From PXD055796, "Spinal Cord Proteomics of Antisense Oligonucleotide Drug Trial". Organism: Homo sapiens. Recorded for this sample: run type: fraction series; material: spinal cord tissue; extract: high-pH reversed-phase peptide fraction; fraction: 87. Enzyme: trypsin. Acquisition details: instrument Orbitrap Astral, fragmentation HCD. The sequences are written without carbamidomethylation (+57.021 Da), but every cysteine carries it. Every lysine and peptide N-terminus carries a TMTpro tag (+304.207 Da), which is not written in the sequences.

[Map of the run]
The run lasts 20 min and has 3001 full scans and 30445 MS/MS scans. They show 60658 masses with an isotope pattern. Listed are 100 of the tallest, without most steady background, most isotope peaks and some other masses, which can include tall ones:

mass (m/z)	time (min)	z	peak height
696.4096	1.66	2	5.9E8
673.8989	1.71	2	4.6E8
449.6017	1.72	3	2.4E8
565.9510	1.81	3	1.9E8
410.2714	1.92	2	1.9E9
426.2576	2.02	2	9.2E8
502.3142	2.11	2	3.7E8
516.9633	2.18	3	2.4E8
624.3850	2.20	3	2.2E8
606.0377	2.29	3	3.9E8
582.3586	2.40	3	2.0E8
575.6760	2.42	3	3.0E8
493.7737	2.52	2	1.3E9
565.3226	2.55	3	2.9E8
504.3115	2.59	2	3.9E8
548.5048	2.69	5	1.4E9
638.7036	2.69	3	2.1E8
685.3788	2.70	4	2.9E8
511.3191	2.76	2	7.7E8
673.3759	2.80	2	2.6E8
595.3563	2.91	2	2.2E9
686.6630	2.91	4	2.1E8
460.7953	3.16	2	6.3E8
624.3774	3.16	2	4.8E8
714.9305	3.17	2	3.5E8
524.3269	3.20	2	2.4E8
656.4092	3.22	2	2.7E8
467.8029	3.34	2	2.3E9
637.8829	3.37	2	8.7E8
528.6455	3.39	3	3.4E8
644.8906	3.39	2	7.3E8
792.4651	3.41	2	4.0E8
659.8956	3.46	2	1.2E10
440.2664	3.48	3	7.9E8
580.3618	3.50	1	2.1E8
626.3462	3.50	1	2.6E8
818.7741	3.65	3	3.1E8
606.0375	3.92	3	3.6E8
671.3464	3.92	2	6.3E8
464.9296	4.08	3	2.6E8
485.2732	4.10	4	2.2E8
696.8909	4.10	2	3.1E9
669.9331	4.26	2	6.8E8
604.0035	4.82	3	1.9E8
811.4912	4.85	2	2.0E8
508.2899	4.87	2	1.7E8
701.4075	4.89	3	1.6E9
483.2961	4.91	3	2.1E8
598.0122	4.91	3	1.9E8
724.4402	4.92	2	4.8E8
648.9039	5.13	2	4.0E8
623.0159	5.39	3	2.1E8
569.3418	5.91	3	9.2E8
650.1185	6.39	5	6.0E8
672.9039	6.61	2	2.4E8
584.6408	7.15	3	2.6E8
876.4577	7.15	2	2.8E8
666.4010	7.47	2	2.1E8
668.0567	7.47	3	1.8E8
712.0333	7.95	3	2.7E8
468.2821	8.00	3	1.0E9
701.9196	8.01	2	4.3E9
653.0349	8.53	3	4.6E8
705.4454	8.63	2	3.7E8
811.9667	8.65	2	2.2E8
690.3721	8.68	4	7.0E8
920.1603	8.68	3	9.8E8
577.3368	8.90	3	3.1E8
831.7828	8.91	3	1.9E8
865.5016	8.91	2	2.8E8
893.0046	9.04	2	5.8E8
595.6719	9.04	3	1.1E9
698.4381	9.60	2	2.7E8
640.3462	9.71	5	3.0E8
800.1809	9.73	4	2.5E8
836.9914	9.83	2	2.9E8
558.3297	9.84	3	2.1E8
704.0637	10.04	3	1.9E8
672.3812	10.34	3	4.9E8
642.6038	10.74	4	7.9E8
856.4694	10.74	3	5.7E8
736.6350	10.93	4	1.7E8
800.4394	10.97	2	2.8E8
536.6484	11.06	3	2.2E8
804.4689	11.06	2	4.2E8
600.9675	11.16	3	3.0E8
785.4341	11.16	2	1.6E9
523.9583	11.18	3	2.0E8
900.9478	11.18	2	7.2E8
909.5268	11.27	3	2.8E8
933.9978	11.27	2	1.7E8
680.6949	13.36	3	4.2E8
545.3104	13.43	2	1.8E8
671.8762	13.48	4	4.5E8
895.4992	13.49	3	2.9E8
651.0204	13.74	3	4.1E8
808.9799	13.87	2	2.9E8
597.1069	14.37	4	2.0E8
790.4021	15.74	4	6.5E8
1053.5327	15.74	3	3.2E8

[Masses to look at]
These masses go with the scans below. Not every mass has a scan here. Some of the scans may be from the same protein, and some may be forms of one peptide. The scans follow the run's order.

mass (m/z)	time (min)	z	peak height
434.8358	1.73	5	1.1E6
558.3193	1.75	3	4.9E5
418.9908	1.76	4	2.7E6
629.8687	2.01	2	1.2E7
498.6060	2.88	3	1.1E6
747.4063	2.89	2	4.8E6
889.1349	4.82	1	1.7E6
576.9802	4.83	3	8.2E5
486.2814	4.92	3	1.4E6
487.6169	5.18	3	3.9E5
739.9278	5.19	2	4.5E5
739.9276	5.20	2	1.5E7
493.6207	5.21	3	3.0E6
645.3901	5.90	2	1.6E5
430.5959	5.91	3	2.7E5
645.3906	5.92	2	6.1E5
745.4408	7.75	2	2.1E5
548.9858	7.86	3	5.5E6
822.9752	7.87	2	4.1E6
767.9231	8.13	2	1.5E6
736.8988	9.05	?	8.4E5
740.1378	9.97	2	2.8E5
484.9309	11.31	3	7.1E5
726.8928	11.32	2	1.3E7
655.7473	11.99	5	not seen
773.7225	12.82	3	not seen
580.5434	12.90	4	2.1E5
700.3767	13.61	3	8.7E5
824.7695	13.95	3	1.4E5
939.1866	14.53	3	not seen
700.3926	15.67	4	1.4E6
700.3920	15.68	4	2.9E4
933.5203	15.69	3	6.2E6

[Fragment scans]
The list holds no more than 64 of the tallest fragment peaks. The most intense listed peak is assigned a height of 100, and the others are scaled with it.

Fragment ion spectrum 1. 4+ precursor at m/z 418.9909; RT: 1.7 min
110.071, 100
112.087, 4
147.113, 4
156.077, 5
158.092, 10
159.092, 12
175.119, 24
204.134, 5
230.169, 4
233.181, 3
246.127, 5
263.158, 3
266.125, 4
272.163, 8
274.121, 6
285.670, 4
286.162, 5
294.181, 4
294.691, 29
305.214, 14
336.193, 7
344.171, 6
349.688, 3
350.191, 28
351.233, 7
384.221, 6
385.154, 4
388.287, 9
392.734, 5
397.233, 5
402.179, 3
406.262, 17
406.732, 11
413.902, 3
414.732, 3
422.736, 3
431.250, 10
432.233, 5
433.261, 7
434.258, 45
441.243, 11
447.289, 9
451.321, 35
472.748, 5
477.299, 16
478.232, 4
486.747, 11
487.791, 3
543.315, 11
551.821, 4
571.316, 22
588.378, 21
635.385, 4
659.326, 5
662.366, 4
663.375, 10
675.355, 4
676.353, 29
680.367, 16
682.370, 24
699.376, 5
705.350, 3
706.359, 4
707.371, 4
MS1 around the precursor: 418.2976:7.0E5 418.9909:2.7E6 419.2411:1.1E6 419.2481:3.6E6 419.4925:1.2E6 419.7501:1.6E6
Rank 1: EHQICIHK 99%
Peak identities: 110.071 is immonium H, 246.127 is int(IC-CO), 266.125 is int(HQ), 274.121 is int(IC), 286.162 is b2++, 294.691 is y2++, 305.214 is intact tag, 350.191 is b3++, 351.233 is y3++, 402.179 is int(QIC), 406.262 is a1, 406.732 is b4++, 413.902 is y7+++, 414.732 is precursor-NH3++++, 422.736 is y4-NH3++, 431.250 is y4++, 434.258 is b1, 451.321 is y1, 478.232 is b5-NH3++, 486.747 is b5++, 487.791 is y5++, 543.315 is a2, 551.821 is y6++, 571.316 is b2, 588.378 is y2, 699.376 is b3

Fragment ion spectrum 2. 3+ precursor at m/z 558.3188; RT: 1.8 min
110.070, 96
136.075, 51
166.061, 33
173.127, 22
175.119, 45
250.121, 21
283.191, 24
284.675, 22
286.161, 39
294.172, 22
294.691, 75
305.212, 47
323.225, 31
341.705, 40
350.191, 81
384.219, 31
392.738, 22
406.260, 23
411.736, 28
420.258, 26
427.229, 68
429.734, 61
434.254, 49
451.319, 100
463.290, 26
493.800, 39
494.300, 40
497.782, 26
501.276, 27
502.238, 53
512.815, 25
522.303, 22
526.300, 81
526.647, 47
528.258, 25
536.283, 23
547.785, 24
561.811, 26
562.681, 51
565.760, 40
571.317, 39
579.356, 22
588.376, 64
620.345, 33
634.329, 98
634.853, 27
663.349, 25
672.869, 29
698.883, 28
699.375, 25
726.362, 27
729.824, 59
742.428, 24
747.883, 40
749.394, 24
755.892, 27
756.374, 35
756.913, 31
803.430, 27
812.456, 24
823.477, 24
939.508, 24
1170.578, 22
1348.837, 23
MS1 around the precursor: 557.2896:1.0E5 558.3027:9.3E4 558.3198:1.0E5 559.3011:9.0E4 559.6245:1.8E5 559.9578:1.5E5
Same neutral mass as scan 1, at another charge and at about the same time. Shared peaks include that scan's b1, b2, b2++, b3, b3++, y1, y2 and y2++.
Rank 1: EHQICIHK 98%
Peak identities: 110.070 is immonium H, 286.161 is b2++, 294.691 is y2++, 305.212 is intact tag, 350.191 is b3++, 406.260 is a1, 434.254 is b1, 451.319 is y1, 571.317 is b2, 588.376 is y2, 620.345 is y7++, 699.375 is b3, 812.456 is b4

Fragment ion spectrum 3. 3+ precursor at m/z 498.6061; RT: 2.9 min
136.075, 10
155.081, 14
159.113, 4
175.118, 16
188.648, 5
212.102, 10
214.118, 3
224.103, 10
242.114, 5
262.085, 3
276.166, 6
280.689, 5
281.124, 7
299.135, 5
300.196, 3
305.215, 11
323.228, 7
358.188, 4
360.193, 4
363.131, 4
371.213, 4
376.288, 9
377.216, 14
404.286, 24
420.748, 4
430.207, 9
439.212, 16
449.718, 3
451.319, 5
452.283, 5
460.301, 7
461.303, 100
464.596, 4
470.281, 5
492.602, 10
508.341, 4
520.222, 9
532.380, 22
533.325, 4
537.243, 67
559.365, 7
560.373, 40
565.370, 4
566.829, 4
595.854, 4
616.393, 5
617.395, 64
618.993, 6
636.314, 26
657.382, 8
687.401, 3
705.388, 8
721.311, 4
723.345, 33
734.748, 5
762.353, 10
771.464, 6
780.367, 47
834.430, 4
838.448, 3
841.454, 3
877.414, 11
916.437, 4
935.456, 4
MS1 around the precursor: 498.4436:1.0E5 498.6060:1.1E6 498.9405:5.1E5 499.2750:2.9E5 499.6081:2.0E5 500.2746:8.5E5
Rank 1: VGVGPGSVCTTR 99%
Peak identities: 155.081 is int(GP), 175.118 is y1, 212.102 is int(GPG), 214.118 is int(GVG), 224.103 is int(PGS-H2O), 242.114 is int(PGS), 262.085 is int(CT), 276.166 is y2, 299.135 is int(GPGS), 305.215 is intact tag, 360.193 is y3-NH3, 363.131 is int(CTT), 376.288 is a1, 377.216 is y3, 404.286 is b1, 430.207 is y8-H2O++, 439.212 is y8++, 461.303 is b2, 492.602 is precursor-H2O+++, 520.222 is y4-NH3, 532.380 is a3, 537.243 is y4, 560.373 is b3, 617.395 is b4, 636.314 is y5, 723.345 is y6, 762.353 is y7-H2O, 771.464 is b6, 780.367 is y7, 877.414 is y8, 916.437 is y9-H2O

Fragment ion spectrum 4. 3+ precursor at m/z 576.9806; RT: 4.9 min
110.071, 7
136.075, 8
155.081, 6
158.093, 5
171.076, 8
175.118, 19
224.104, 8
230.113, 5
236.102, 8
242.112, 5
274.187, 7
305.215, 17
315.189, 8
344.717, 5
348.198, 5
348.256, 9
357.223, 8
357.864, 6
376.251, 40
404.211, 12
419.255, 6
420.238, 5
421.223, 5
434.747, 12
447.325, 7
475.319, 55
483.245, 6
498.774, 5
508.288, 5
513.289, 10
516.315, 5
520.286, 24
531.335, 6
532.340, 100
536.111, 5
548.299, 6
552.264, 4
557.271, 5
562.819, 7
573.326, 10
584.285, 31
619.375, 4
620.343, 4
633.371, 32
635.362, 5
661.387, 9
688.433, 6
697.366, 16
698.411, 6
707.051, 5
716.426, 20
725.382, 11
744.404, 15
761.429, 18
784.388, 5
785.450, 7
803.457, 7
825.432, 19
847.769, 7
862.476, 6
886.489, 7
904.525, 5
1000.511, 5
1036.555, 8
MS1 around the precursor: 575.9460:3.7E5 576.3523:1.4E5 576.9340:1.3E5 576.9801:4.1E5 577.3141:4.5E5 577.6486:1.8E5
Rank 1: AVGPSSTQLYM[Oxidation]VR 99%
Peak identities: 136.075 is immonium Y, 155.081 is int(GP), 158.093 is y1-NH3, 175.118 is y1, 224.104 is int(GPS-H2O), 230.113 is int(TQ), 242.112 is int(GPS), 274.187 is y2, 305.215 is intact tag, 348.256 is a1, 357.223 is y3-CH4SO, 376.251 is b1, 421.223 is y3, 447.325 is a2, 475.319 is b2, 520.286 is y4-CH4SO, 532.340 is b3, 584.285 is y4, 633.371 is y5-CH4SO, 688.433 is a5, 697.366 is y5, 698.411 is b5-H2O, 716.426 is b5, 761.429 is y6-CH4SO, 785.450 is b6-H2O, 803.457 is b6, 825.432 is y6, 862.476 is y7-CH4SO, 886.489 is b7-H2O

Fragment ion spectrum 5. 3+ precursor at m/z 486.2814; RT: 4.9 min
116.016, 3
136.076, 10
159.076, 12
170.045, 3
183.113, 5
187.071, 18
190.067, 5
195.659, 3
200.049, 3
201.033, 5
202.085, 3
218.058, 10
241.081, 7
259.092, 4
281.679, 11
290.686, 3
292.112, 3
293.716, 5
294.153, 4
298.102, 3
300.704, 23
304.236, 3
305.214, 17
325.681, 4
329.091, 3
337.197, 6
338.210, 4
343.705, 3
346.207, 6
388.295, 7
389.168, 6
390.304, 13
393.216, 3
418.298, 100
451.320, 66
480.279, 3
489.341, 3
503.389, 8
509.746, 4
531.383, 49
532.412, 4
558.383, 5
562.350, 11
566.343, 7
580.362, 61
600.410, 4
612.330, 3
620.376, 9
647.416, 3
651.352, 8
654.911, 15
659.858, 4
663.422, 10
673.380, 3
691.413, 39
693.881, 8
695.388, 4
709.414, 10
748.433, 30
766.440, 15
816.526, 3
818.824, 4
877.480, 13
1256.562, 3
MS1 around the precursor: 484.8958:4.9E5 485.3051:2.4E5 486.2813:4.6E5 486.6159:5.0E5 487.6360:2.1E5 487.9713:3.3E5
Rank 1: LLCGEEK 99%
Peak identities: 159.076 is int(GE-CO), 187.071 is int(GE), 218.058 is int(CG), 241.081 is int(EE-H2O), 259.092 is int(EE), 281.679 is y2-H2O++, 290.686 is y2++, 305.214 is intact tag, 390.304 is a1, 418.298 is b1, 451.320 is y1, 480.279 is precursor-H2O+++, 503.389 is a2, 531.383 is b2, 562.350 is y2-H2O, 580.362 is y2, 663.422 is a3, 691.413 is b3, 709.414 is y3, 748.433 is b4, 877.480 is b5

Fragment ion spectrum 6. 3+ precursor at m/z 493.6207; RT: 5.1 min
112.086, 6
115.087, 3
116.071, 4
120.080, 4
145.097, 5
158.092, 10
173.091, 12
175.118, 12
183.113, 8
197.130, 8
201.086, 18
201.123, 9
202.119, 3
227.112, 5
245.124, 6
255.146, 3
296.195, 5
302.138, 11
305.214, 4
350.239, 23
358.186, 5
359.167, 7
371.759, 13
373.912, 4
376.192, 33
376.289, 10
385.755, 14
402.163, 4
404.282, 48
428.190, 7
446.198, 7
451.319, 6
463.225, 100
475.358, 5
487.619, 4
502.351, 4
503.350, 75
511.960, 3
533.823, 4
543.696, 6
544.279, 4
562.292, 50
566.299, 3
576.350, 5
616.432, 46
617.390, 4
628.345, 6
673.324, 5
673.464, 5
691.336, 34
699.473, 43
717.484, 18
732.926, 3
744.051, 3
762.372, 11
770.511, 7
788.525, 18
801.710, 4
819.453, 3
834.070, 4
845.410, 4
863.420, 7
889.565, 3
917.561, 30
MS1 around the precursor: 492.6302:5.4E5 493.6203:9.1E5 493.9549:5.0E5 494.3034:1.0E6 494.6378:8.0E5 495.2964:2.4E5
Rank 1: VVLTAEVSGGSR 99%
Peak identities: 112.086 is immonium R-NH3, 145.097 is int(TA-CO), 158.092 is y1-NH3, 173.091 is int(TA), 175.118 is y1, 201.086 is int(AE), 245.124 is y2-NH3, 305.214 is intact tag, 358.186 is y4-H2O, 359.167 is y4-NH3, 376.192 is y4, 376.289 is a1, 404.282 is b1, 446.198 is y5-NH3, 463.225 is y5, 475.358 is a2, 487.619 is precursor-H2O+++, 503.350 is b2, 544.279 is y6-H2O, 562.292 is y6, 616.432 is b3, 673.324 is y7-H2O, 691.336 is y7, 699.473 is b4-H2O, 717.484 is b4, 762.372 is y8, 770.511 is b5-H2O, 788.525 is b5, 845.410 is y9-H2O, 863.420 is y9, 889.565 is a6, 917.561 is b6

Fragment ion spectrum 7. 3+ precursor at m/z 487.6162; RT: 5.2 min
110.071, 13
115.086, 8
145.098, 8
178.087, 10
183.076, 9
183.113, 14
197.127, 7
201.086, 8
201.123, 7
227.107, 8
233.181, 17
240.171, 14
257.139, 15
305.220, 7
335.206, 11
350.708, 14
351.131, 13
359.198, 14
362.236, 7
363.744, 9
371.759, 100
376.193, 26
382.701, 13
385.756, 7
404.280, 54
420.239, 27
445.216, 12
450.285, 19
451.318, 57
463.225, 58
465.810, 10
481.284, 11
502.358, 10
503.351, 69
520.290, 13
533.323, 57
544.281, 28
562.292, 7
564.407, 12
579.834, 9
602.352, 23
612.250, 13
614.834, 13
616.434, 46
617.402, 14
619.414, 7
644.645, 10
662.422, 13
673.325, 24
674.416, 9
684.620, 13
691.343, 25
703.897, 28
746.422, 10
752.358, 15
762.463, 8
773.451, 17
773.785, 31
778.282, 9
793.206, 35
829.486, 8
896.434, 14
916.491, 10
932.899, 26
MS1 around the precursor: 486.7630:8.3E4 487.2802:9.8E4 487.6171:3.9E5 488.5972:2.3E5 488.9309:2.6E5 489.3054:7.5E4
Relative to scan 6, this peptide measures about 18.01 Da lighter. Recurring here: that scan's b1, b2, b3, y4, y5, y6 and y7.
Rank 1: VVLT[Dehydrated]AEVSGGSR 80%; VVLTAE[Dehydrated]VSGGSR 5%
Peak identities, taking the likeliest candidate: 376.193 is y4, 404.280 is b1, 445.216 is y5-H2O, 463.225 is y5, 503.351 is b2, 544.281 is y6-H2O, 562.292 is y6, 616.434 is b3, 673.325 is y7-H2O, 691.343 is y7

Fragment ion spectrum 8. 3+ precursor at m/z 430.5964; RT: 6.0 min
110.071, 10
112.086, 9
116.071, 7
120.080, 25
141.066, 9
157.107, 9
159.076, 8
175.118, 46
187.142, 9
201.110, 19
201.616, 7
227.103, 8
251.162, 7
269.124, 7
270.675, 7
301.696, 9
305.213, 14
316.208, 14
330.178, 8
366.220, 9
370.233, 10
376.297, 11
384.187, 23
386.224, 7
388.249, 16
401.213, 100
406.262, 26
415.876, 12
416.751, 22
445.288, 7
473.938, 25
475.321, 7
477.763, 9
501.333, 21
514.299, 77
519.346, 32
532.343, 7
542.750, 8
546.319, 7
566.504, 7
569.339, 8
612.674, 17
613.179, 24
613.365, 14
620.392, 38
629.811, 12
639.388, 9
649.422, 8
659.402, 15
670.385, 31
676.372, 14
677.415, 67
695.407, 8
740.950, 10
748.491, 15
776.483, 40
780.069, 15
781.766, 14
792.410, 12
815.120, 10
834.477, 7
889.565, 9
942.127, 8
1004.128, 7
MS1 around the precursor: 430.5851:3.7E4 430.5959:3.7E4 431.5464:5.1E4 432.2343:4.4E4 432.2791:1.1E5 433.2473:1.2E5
Rank 1: TLTGVLPER 99%
Peak identities: 112.086 is immonium R-NH3, 141.066 is int(TG-H2O), 157.107 is y1-H2O, 159.076 is int(TG), 175.118 is y1, 201.110 is y3++, 227.103 is int(PE), 305.213 is intact tag, 384.187 is y3-NH3, 386.224 is y7++, 401.213 is y3, 406.262 is b1, 501.333 is b2-H2O, 514.299 is y4, 519.346 is b2, 613.365 is y5, 620.392 is b3, 649.422 is a4, 659.402 is b4-H2O, 670.385 is y6, 677.415 is b4, 748.491 is a5, 776.483 is b5, 889.565 is b6

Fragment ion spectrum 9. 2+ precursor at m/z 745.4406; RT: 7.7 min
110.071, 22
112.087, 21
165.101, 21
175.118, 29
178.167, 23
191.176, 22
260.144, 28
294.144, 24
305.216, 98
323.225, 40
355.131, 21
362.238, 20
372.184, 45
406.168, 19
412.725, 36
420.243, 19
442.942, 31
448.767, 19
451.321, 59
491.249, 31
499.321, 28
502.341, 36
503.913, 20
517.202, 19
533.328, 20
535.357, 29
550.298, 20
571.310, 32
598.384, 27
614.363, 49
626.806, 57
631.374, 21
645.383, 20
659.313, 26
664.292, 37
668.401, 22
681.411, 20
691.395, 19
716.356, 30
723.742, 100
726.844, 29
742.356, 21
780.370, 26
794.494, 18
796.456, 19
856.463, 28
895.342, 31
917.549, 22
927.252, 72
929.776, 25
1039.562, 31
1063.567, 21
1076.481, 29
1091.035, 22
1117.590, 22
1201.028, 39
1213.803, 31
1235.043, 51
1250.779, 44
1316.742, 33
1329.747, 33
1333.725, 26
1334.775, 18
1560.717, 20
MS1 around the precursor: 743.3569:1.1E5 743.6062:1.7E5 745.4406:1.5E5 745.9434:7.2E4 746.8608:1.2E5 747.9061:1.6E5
Rank 1: LDYLETK 90%
Peak identities: 305.216 is intact tag, 451.321 is y1, 533.328 is b2, 668.401 is a3, 681.411 is y3, 794.494 is y4, 1039.562 is b6

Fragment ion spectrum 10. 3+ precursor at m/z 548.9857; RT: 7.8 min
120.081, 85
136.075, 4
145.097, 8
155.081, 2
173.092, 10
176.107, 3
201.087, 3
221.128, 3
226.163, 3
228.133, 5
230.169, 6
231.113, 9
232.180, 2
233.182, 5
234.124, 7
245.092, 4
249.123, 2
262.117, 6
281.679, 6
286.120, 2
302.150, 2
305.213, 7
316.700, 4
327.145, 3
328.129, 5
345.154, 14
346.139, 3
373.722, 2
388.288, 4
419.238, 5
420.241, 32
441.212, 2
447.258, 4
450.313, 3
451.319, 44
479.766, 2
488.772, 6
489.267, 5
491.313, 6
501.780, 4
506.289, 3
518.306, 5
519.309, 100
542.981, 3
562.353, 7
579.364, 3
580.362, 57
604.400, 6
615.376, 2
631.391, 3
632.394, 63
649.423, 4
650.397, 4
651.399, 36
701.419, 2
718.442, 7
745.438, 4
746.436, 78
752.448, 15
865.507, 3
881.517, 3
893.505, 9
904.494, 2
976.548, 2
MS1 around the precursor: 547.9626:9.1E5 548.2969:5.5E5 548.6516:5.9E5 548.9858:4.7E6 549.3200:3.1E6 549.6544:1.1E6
Rank 1: DVINFTAEK 99%
Peak identities: 120.081 is immonium F, 145.097 is int(TA-CO), 155.081 is int(TA-H2O), 173.092 is int(TA), 201.087 is int(AE), 221.128 is int(FT-CO), 226.163 is y1++, 228.133 is int(IN), 231.113 is int(FT-H2O), 234.124 is int(NF-CO), 249.123 is int(FT), 262.117 is int(NF), 281.679 is y2-H2O++, 305.213 is intact tag, 420.241 is b1, 451.319 is y1, 491.313 is a2, 519.309 is b2, 542.981 is precursor-H2O+++, 562.353 is y2-H2O, 580.362 is y2, 604.400 is a3, 632.394 is b3, 651.399 is y3, 718.442 is a4, 746.436 is b4, 752.448 is y4, 865.507 is a5, 893.505 is b5, 976.548 is b6-H2O

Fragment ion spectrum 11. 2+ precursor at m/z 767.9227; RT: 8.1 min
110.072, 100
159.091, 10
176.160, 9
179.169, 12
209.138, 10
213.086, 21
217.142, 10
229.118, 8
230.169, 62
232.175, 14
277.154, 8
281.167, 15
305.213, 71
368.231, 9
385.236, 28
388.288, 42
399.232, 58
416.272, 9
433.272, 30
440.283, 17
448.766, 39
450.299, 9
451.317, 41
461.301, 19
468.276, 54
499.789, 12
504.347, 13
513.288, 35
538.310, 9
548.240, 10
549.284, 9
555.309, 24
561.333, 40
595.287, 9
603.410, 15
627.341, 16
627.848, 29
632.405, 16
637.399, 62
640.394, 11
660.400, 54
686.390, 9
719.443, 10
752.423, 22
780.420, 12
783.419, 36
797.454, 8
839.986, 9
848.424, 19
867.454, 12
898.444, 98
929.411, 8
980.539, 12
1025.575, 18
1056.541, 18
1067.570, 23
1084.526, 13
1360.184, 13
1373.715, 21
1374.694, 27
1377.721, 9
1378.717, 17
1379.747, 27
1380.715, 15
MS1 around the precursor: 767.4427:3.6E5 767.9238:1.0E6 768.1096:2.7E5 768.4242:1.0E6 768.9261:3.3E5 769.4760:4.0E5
Rank 1: YSLDDWK 99%
Peak identities: 159.091 is immonium W, 305.213 is intact tag, 440.283 is a1, 451.317 is y1, 468.276 is b1, 555.309 is b2, 637.399 is y2, 640.394 is a3, 752.423 is y3, 783.419 is b4, 867.454 is y4, 898.444 is b5, 980.539 is y5, 1067.570 is y6, 1084.526 is b6

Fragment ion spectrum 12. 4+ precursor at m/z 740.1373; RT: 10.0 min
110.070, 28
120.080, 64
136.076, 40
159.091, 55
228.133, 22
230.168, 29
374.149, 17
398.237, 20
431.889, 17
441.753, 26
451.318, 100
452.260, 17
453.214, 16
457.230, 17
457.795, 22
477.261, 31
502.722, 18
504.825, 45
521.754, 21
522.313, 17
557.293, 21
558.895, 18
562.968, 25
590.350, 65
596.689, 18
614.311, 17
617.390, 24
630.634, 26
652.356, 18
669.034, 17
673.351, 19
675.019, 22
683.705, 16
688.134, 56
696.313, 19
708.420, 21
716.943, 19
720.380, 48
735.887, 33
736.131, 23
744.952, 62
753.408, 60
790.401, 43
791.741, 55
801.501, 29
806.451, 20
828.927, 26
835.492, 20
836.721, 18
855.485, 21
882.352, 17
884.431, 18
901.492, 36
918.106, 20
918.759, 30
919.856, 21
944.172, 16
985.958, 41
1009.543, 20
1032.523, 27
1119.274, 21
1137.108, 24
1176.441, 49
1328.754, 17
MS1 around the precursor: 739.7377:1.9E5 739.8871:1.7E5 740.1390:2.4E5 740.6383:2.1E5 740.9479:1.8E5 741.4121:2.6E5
Rank 1: unassigned

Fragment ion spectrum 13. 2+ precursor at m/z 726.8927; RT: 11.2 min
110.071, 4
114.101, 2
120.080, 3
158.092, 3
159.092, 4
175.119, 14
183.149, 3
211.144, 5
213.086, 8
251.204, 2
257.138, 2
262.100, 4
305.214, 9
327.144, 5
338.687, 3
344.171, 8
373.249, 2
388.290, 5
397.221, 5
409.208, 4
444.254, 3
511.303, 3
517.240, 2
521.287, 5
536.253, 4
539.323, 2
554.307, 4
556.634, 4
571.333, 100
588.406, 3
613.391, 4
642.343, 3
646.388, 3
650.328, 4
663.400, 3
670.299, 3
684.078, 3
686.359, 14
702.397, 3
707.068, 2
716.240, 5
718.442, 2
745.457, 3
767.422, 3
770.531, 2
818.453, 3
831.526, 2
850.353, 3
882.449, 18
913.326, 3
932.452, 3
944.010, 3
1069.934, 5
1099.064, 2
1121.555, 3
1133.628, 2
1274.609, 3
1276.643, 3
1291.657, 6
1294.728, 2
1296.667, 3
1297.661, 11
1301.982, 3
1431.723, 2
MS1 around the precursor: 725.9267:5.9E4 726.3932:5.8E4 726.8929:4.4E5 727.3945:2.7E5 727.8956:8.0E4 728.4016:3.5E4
Rank 1: SFLDDPIWR 98%
Peak identities: 120.080 is immonium F, 158.092 is y1-NH3, 159.092 is immonium W, 175.119 is y1, 183.149 is int(PI-CO), 211.144 is int(PI), 213.086 is int(DP), 305.214 is intact tag, 344.171 is y2-NH3, 397.221 is int(PIW), 554.307 is y4-NH3, 571.333 is y4, 686.359 is y5, 767.422 is b4, 882.449 is b5

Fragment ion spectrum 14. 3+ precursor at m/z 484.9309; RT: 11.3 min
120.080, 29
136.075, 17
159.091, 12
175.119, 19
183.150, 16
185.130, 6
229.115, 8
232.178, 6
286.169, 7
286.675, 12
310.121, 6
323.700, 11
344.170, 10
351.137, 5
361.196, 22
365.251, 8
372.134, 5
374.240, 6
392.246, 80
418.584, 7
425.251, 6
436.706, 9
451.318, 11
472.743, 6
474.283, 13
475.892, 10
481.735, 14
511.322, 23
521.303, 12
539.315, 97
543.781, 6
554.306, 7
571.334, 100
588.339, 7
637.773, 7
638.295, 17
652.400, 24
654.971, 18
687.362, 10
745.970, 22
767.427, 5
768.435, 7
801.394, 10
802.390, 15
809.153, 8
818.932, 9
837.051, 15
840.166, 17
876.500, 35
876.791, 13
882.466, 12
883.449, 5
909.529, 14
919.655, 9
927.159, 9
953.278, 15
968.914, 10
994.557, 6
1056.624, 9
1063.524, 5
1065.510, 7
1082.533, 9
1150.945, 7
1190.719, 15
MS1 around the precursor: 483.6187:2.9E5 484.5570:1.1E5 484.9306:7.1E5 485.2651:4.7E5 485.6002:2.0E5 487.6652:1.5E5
Same neutral mass as scan 13, at another charge and at about the same time. Shared peaks include scan 13's b4, y1 and y4.
Rank 1: SFLDDPIWR 99%
Peak identities: 120.080 is immonium F, 159.091 is immonium W, 175.119 is y1, 286.169 is y4++, 344.170 is y2-NH3, 361.196 is y2, 392.246 is b1, 474.283 is y3, 511.322 is a2, 521.303 is b2-H2O, 539.315 is b2, 554.306 is y4-NH3, 571.334 is y4, 652.400 is b3, 767.427 is b4, 801.394 is y6

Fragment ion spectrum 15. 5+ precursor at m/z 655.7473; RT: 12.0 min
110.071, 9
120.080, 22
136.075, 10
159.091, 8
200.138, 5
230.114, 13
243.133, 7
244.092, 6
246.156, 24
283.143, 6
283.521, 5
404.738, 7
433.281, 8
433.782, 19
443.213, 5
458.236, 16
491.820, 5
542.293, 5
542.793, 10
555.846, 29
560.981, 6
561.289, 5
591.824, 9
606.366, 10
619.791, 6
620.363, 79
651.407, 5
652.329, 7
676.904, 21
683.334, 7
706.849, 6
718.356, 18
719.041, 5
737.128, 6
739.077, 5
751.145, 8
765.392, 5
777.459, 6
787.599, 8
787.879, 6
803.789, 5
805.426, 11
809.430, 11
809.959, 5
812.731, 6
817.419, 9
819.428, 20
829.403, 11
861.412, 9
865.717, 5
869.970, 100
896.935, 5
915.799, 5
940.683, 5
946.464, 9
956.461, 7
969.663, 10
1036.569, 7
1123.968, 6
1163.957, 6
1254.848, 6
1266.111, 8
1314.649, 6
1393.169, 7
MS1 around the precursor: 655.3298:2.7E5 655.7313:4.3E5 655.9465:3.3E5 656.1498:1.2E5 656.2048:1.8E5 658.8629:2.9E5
Rank 1: KEPFELEAFYTNLHEVPYPDAR at M+1 99%
Peak identities: 110.071 is immonium H, 120.080 is immonium F, 136.075 is immonium Y, 246.156 is y2, 433.782 is b2++, 443.213 is int(ELEA), 458.236 is y4, 555.846 is b4++, 620.363 is b5++, 676.904 is b6++, 718.356 is y6, 787.879 is y13++, 817.419 is y7, 861.412 is y14++, 896.935 is y15++, 946.464 is y8

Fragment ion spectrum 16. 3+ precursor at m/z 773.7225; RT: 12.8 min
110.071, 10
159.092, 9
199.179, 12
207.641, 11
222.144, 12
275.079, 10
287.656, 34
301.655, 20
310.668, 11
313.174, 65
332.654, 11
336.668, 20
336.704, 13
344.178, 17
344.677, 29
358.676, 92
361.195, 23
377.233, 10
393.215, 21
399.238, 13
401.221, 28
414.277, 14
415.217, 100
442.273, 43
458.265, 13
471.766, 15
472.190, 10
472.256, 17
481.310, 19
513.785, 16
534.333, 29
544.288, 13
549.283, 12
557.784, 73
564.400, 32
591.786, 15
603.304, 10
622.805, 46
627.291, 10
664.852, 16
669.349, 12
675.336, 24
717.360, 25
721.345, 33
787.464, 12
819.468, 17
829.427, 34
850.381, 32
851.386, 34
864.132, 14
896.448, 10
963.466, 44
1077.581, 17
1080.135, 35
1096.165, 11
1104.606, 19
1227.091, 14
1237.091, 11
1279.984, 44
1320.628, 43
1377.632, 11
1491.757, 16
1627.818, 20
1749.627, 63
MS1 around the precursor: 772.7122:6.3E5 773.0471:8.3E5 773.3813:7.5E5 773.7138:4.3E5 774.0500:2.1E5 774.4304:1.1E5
Rank 1: HCNLLGDELLECLSWR 99%
Peak identities: 110.071 is immonium H, 159.092 is immonium W, 275.079 is int(CN), 301.655 is b2++, 344.178 is y2-NH3, 358.676 is b3++, 361.195 is y2, 414.277 is a1, 415.217 is b4++, 442.273 is b1, 471.766 is b5++, 544.288 is y4-NH3, 557.784 is b7++, 603.304 is y9++, 721.345 is y5, 829.427 is b4, 850.381 is y6, 851.386 is y6 13C, 963.466 is y7, 1320.628 is y10, 1377.632 is y11

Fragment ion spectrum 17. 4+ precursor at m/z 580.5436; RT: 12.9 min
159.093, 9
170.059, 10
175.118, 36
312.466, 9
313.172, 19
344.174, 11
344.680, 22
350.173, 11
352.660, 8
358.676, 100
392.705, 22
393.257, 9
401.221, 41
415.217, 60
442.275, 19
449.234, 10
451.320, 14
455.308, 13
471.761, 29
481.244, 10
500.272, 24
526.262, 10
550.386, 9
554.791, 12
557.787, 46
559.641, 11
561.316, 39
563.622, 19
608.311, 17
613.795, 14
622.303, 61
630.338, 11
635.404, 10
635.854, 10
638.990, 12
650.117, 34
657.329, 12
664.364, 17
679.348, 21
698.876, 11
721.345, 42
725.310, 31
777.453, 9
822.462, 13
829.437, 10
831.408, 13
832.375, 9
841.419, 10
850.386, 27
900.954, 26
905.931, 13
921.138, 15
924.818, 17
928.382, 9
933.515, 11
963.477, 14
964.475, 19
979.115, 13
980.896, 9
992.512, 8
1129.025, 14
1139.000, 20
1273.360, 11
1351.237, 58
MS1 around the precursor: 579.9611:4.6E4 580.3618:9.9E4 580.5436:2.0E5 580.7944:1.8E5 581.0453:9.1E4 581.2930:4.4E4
Same neutral mass as scan 16, in a different charge state and at about the same time. Recurring here: scan 16's b3++, b4, b4++, b5++, b7++, y5, y6 and y7.
Rank 1: HCNLLGDELLECLSWR 99%
Peak identities: 159.093 is immonium W, 175.118 is y1, 344.174 is y2-NH3, 352.660 is y5-NH3++, 358.676 is b3++, 415.217 is b4++, 442.275 is b1, 471.761 is b5++, 500.272 is b6++, 557.787 is b7++, 561.316 is y4, 613.795 is b8-NH3++, 622.303 is b8++, 721.345 is y5, 829.437 is b4, 832.375 is y6-H2O, 850.386 is y6, 963.477 is y7

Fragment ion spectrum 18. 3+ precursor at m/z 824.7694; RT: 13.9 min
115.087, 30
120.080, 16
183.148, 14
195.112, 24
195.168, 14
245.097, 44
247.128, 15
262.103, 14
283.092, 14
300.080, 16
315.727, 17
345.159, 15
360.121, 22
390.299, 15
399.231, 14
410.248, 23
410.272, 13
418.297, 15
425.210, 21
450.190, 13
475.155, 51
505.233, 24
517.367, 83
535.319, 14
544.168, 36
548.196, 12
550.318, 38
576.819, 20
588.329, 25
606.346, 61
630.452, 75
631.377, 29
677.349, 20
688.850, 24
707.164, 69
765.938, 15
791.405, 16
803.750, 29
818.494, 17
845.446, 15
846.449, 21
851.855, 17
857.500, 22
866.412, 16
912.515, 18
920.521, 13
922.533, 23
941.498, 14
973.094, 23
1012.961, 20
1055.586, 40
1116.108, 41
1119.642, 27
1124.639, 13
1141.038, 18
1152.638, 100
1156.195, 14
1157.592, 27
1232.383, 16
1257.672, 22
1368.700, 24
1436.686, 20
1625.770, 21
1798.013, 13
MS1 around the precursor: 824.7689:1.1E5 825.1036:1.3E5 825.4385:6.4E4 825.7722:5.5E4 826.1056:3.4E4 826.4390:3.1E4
Rank 1: LVLPM[Oxidation]DDSEPPLNLLDNTR 90%
Peak identities: 360.121 is int(PM[Oxidation]D), 390.299 is a1, 418.297 is b1, 505.233 is y4, 517.367 is b2, 535.319 is int(PPLNL), 576.819 is y10++, 630.452 is b3, 845.446 is y7, 941.498 is y8-NH3, 1055.586 is y9, 1152.638 is y10, 1368.700 is y12

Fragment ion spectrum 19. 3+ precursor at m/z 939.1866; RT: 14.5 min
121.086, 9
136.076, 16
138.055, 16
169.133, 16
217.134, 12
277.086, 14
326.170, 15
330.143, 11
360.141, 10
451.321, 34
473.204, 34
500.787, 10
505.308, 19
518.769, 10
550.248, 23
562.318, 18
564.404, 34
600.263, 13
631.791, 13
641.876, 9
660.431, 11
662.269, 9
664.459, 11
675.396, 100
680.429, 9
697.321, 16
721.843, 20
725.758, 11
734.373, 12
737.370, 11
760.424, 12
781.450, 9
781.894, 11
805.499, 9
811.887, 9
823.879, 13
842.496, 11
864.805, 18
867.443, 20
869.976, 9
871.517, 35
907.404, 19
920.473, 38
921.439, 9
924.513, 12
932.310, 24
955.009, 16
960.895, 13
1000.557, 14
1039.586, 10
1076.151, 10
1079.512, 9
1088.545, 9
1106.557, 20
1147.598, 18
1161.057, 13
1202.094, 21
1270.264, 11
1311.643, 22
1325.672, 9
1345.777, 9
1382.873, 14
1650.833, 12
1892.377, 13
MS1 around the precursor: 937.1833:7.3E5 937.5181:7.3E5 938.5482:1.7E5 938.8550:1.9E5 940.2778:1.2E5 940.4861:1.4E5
Rank 1: AEGIPVEM[Oxidation]VVIGDDSAFTVLK at M+1 90%
Peak identities: 326.170 is int(PVE), 451.321 is y1, 473.204 is int(PVEM[Oxidation]), 562.318 is b3, 564.404 is y2, 675.396 is b4, 871.517 is b6, 1000.557 is b7, 1147.598 is b8

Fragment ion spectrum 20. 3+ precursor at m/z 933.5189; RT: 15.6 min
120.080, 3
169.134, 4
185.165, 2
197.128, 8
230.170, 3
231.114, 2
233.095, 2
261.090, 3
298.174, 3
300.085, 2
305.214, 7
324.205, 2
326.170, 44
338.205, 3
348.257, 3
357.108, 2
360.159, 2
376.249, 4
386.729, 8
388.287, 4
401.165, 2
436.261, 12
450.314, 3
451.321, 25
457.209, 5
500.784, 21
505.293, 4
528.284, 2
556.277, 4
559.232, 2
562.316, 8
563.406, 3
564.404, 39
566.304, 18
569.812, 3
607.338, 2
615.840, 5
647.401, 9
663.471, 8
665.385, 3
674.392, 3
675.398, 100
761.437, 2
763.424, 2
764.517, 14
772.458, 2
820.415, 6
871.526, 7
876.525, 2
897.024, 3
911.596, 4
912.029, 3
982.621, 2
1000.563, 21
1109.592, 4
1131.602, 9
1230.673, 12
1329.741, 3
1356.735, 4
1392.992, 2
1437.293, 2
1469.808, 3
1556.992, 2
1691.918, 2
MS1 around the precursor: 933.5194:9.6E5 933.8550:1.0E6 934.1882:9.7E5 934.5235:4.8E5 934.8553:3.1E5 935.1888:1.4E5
Rank 1: AEGIPVEMVVIGDDSAFTVLK 99%
Peak identities: 120.080 is immonium F, 169.134 is int(PV-CO), 197.128 is int(PV), 231.114 is int(MV), 233.095 is int(EM-CO), 261.090 is int(EM), 305.214 is intact tag, 326.170 is int(PVE), 348.257 is a1, 360.159 is int(VEM), 376.249 is b1, 401.165 is int(IGDD), 451.321 is y1, 457.209 is int(PVEM), 505.293 is b2, 556.277 is int(PVEMV), 562.316 is b3, 564.404 is y2, 647.401 is a4, 663.471 is y3, 675.398 is b4, 764.517 is y4, 772.458 is b5, 871.526 is b6, 911.596 is y5, 982.621 is y6, 1000.563 is b7, 1131.602 is b8, 1230.673 is b9, 1329.741 is b10, 1356.735 is y10, 1469.808 is y11

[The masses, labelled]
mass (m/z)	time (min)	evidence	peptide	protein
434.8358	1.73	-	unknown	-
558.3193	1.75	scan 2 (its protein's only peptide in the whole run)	EHQICIHK	ATG9A (rests on one peptide)
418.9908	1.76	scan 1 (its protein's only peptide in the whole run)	EHQICIHK	ATG9A (rests on one peptide)
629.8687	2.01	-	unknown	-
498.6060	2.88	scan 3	VGVGPGSVCTTR	GMPR
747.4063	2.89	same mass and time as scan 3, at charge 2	VGVGPGSVCTTR	GMPR
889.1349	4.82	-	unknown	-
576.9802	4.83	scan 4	AVGPSSTQLYM[Oxidation]VR	CYFIP1
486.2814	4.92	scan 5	LLCGEEK	RIMOC1
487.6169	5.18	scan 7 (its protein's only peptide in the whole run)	VVLT[Dehydrated]AEVSGGSR (site uncertain)	SORT1 (rests on one peptide)
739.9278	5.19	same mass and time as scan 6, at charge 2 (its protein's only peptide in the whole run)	VVLTAEVSGGSR	SORT1 (rests on one peptide)
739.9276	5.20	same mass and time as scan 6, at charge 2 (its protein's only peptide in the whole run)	VVLTAEVSGGSR	SORT1 (rests on one peptide)
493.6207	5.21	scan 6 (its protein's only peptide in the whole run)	VVLTAEVSGGSR	SORT1 (rests on one peptide)
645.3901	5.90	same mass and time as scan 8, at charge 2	TLTGVLPER	UBLCP1
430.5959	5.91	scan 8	TLTGVLPER	UBLCP1
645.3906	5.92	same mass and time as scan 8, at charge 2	TLTGVLPER	UBLCP1
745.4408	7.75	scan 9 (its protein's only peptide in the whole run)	LDYLETK	FAT1 (rests on one peptide)
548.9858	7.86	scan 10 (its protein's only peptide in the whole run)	DVINFTAEK	MOCS2 (rests on one peptide)
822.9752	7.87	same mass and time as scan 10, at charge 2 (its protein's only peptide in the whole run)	DVINFTAEK	MOCS2 (rests on one peptide)
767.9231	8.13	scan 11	YSLDDWK	GMPR
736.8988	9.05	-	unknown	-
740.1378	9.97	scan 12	unknown	-
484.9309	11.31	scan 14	SFLDDPIWR	CYFIP1
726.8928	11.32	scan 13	SFLDDPIWR	CYFIP1
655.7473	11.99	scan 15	KEPFELEAFYTNLHEVPYPDAR at M+1	HSPA4L
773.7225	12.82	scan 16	HCNLLGDELLECLSWR	RIMOC1
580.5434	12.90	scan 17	HCNLLGDELLECLSWR	RIMOC1
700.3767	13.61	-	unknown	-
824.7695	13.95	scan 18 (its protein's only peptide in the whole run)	LVLPM[Oxidation]DDSEPPLNLLDNTR	SLC9A6 (rests on one peptide)
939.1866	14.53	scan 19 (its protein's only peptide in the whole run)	AEGIPVEM[Oxidation]VVIGDDSAFTVLK at M+1	TKFC (rests on one peptide)
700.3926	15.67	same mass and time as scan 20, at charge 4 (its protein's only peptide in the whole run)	AEGIPVEMVVIGDDSAFTVLK	TKFC (rests on one peptide)
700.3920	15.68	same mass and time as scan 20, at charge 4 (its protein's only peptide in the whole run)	AEGIPVEMVVIGDDSAFTVLK	TKFC (rests on one peptide)
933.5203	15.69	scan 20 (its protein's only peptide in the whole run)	AEGIPVEMVVIGDDSAFTVLK	TKFC (rests on one peptide)

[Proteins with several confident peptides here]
- Scans 3 and 11: 2 peptides of GMP reductase 1 (GMPR, P36959). These scans cover residues 80-86 and 178-189 of its 345 residues.
- Scans 4, 13 and 14: 2 peptides of Cytoplasmic FMR1-interacting protein 1 (CYFIP1, Q7L576). These scans cover residues 551-563 and 1102-1110 of its 1253 residues.
- Scans 5, 16 and 17: 2 peptides of RAB7A-interacting MON1-CCZ1 complex subunit 1 (RIMOC1, A6NDU8). These scans cover residues 49-55 and 119-134 of its 294 residues.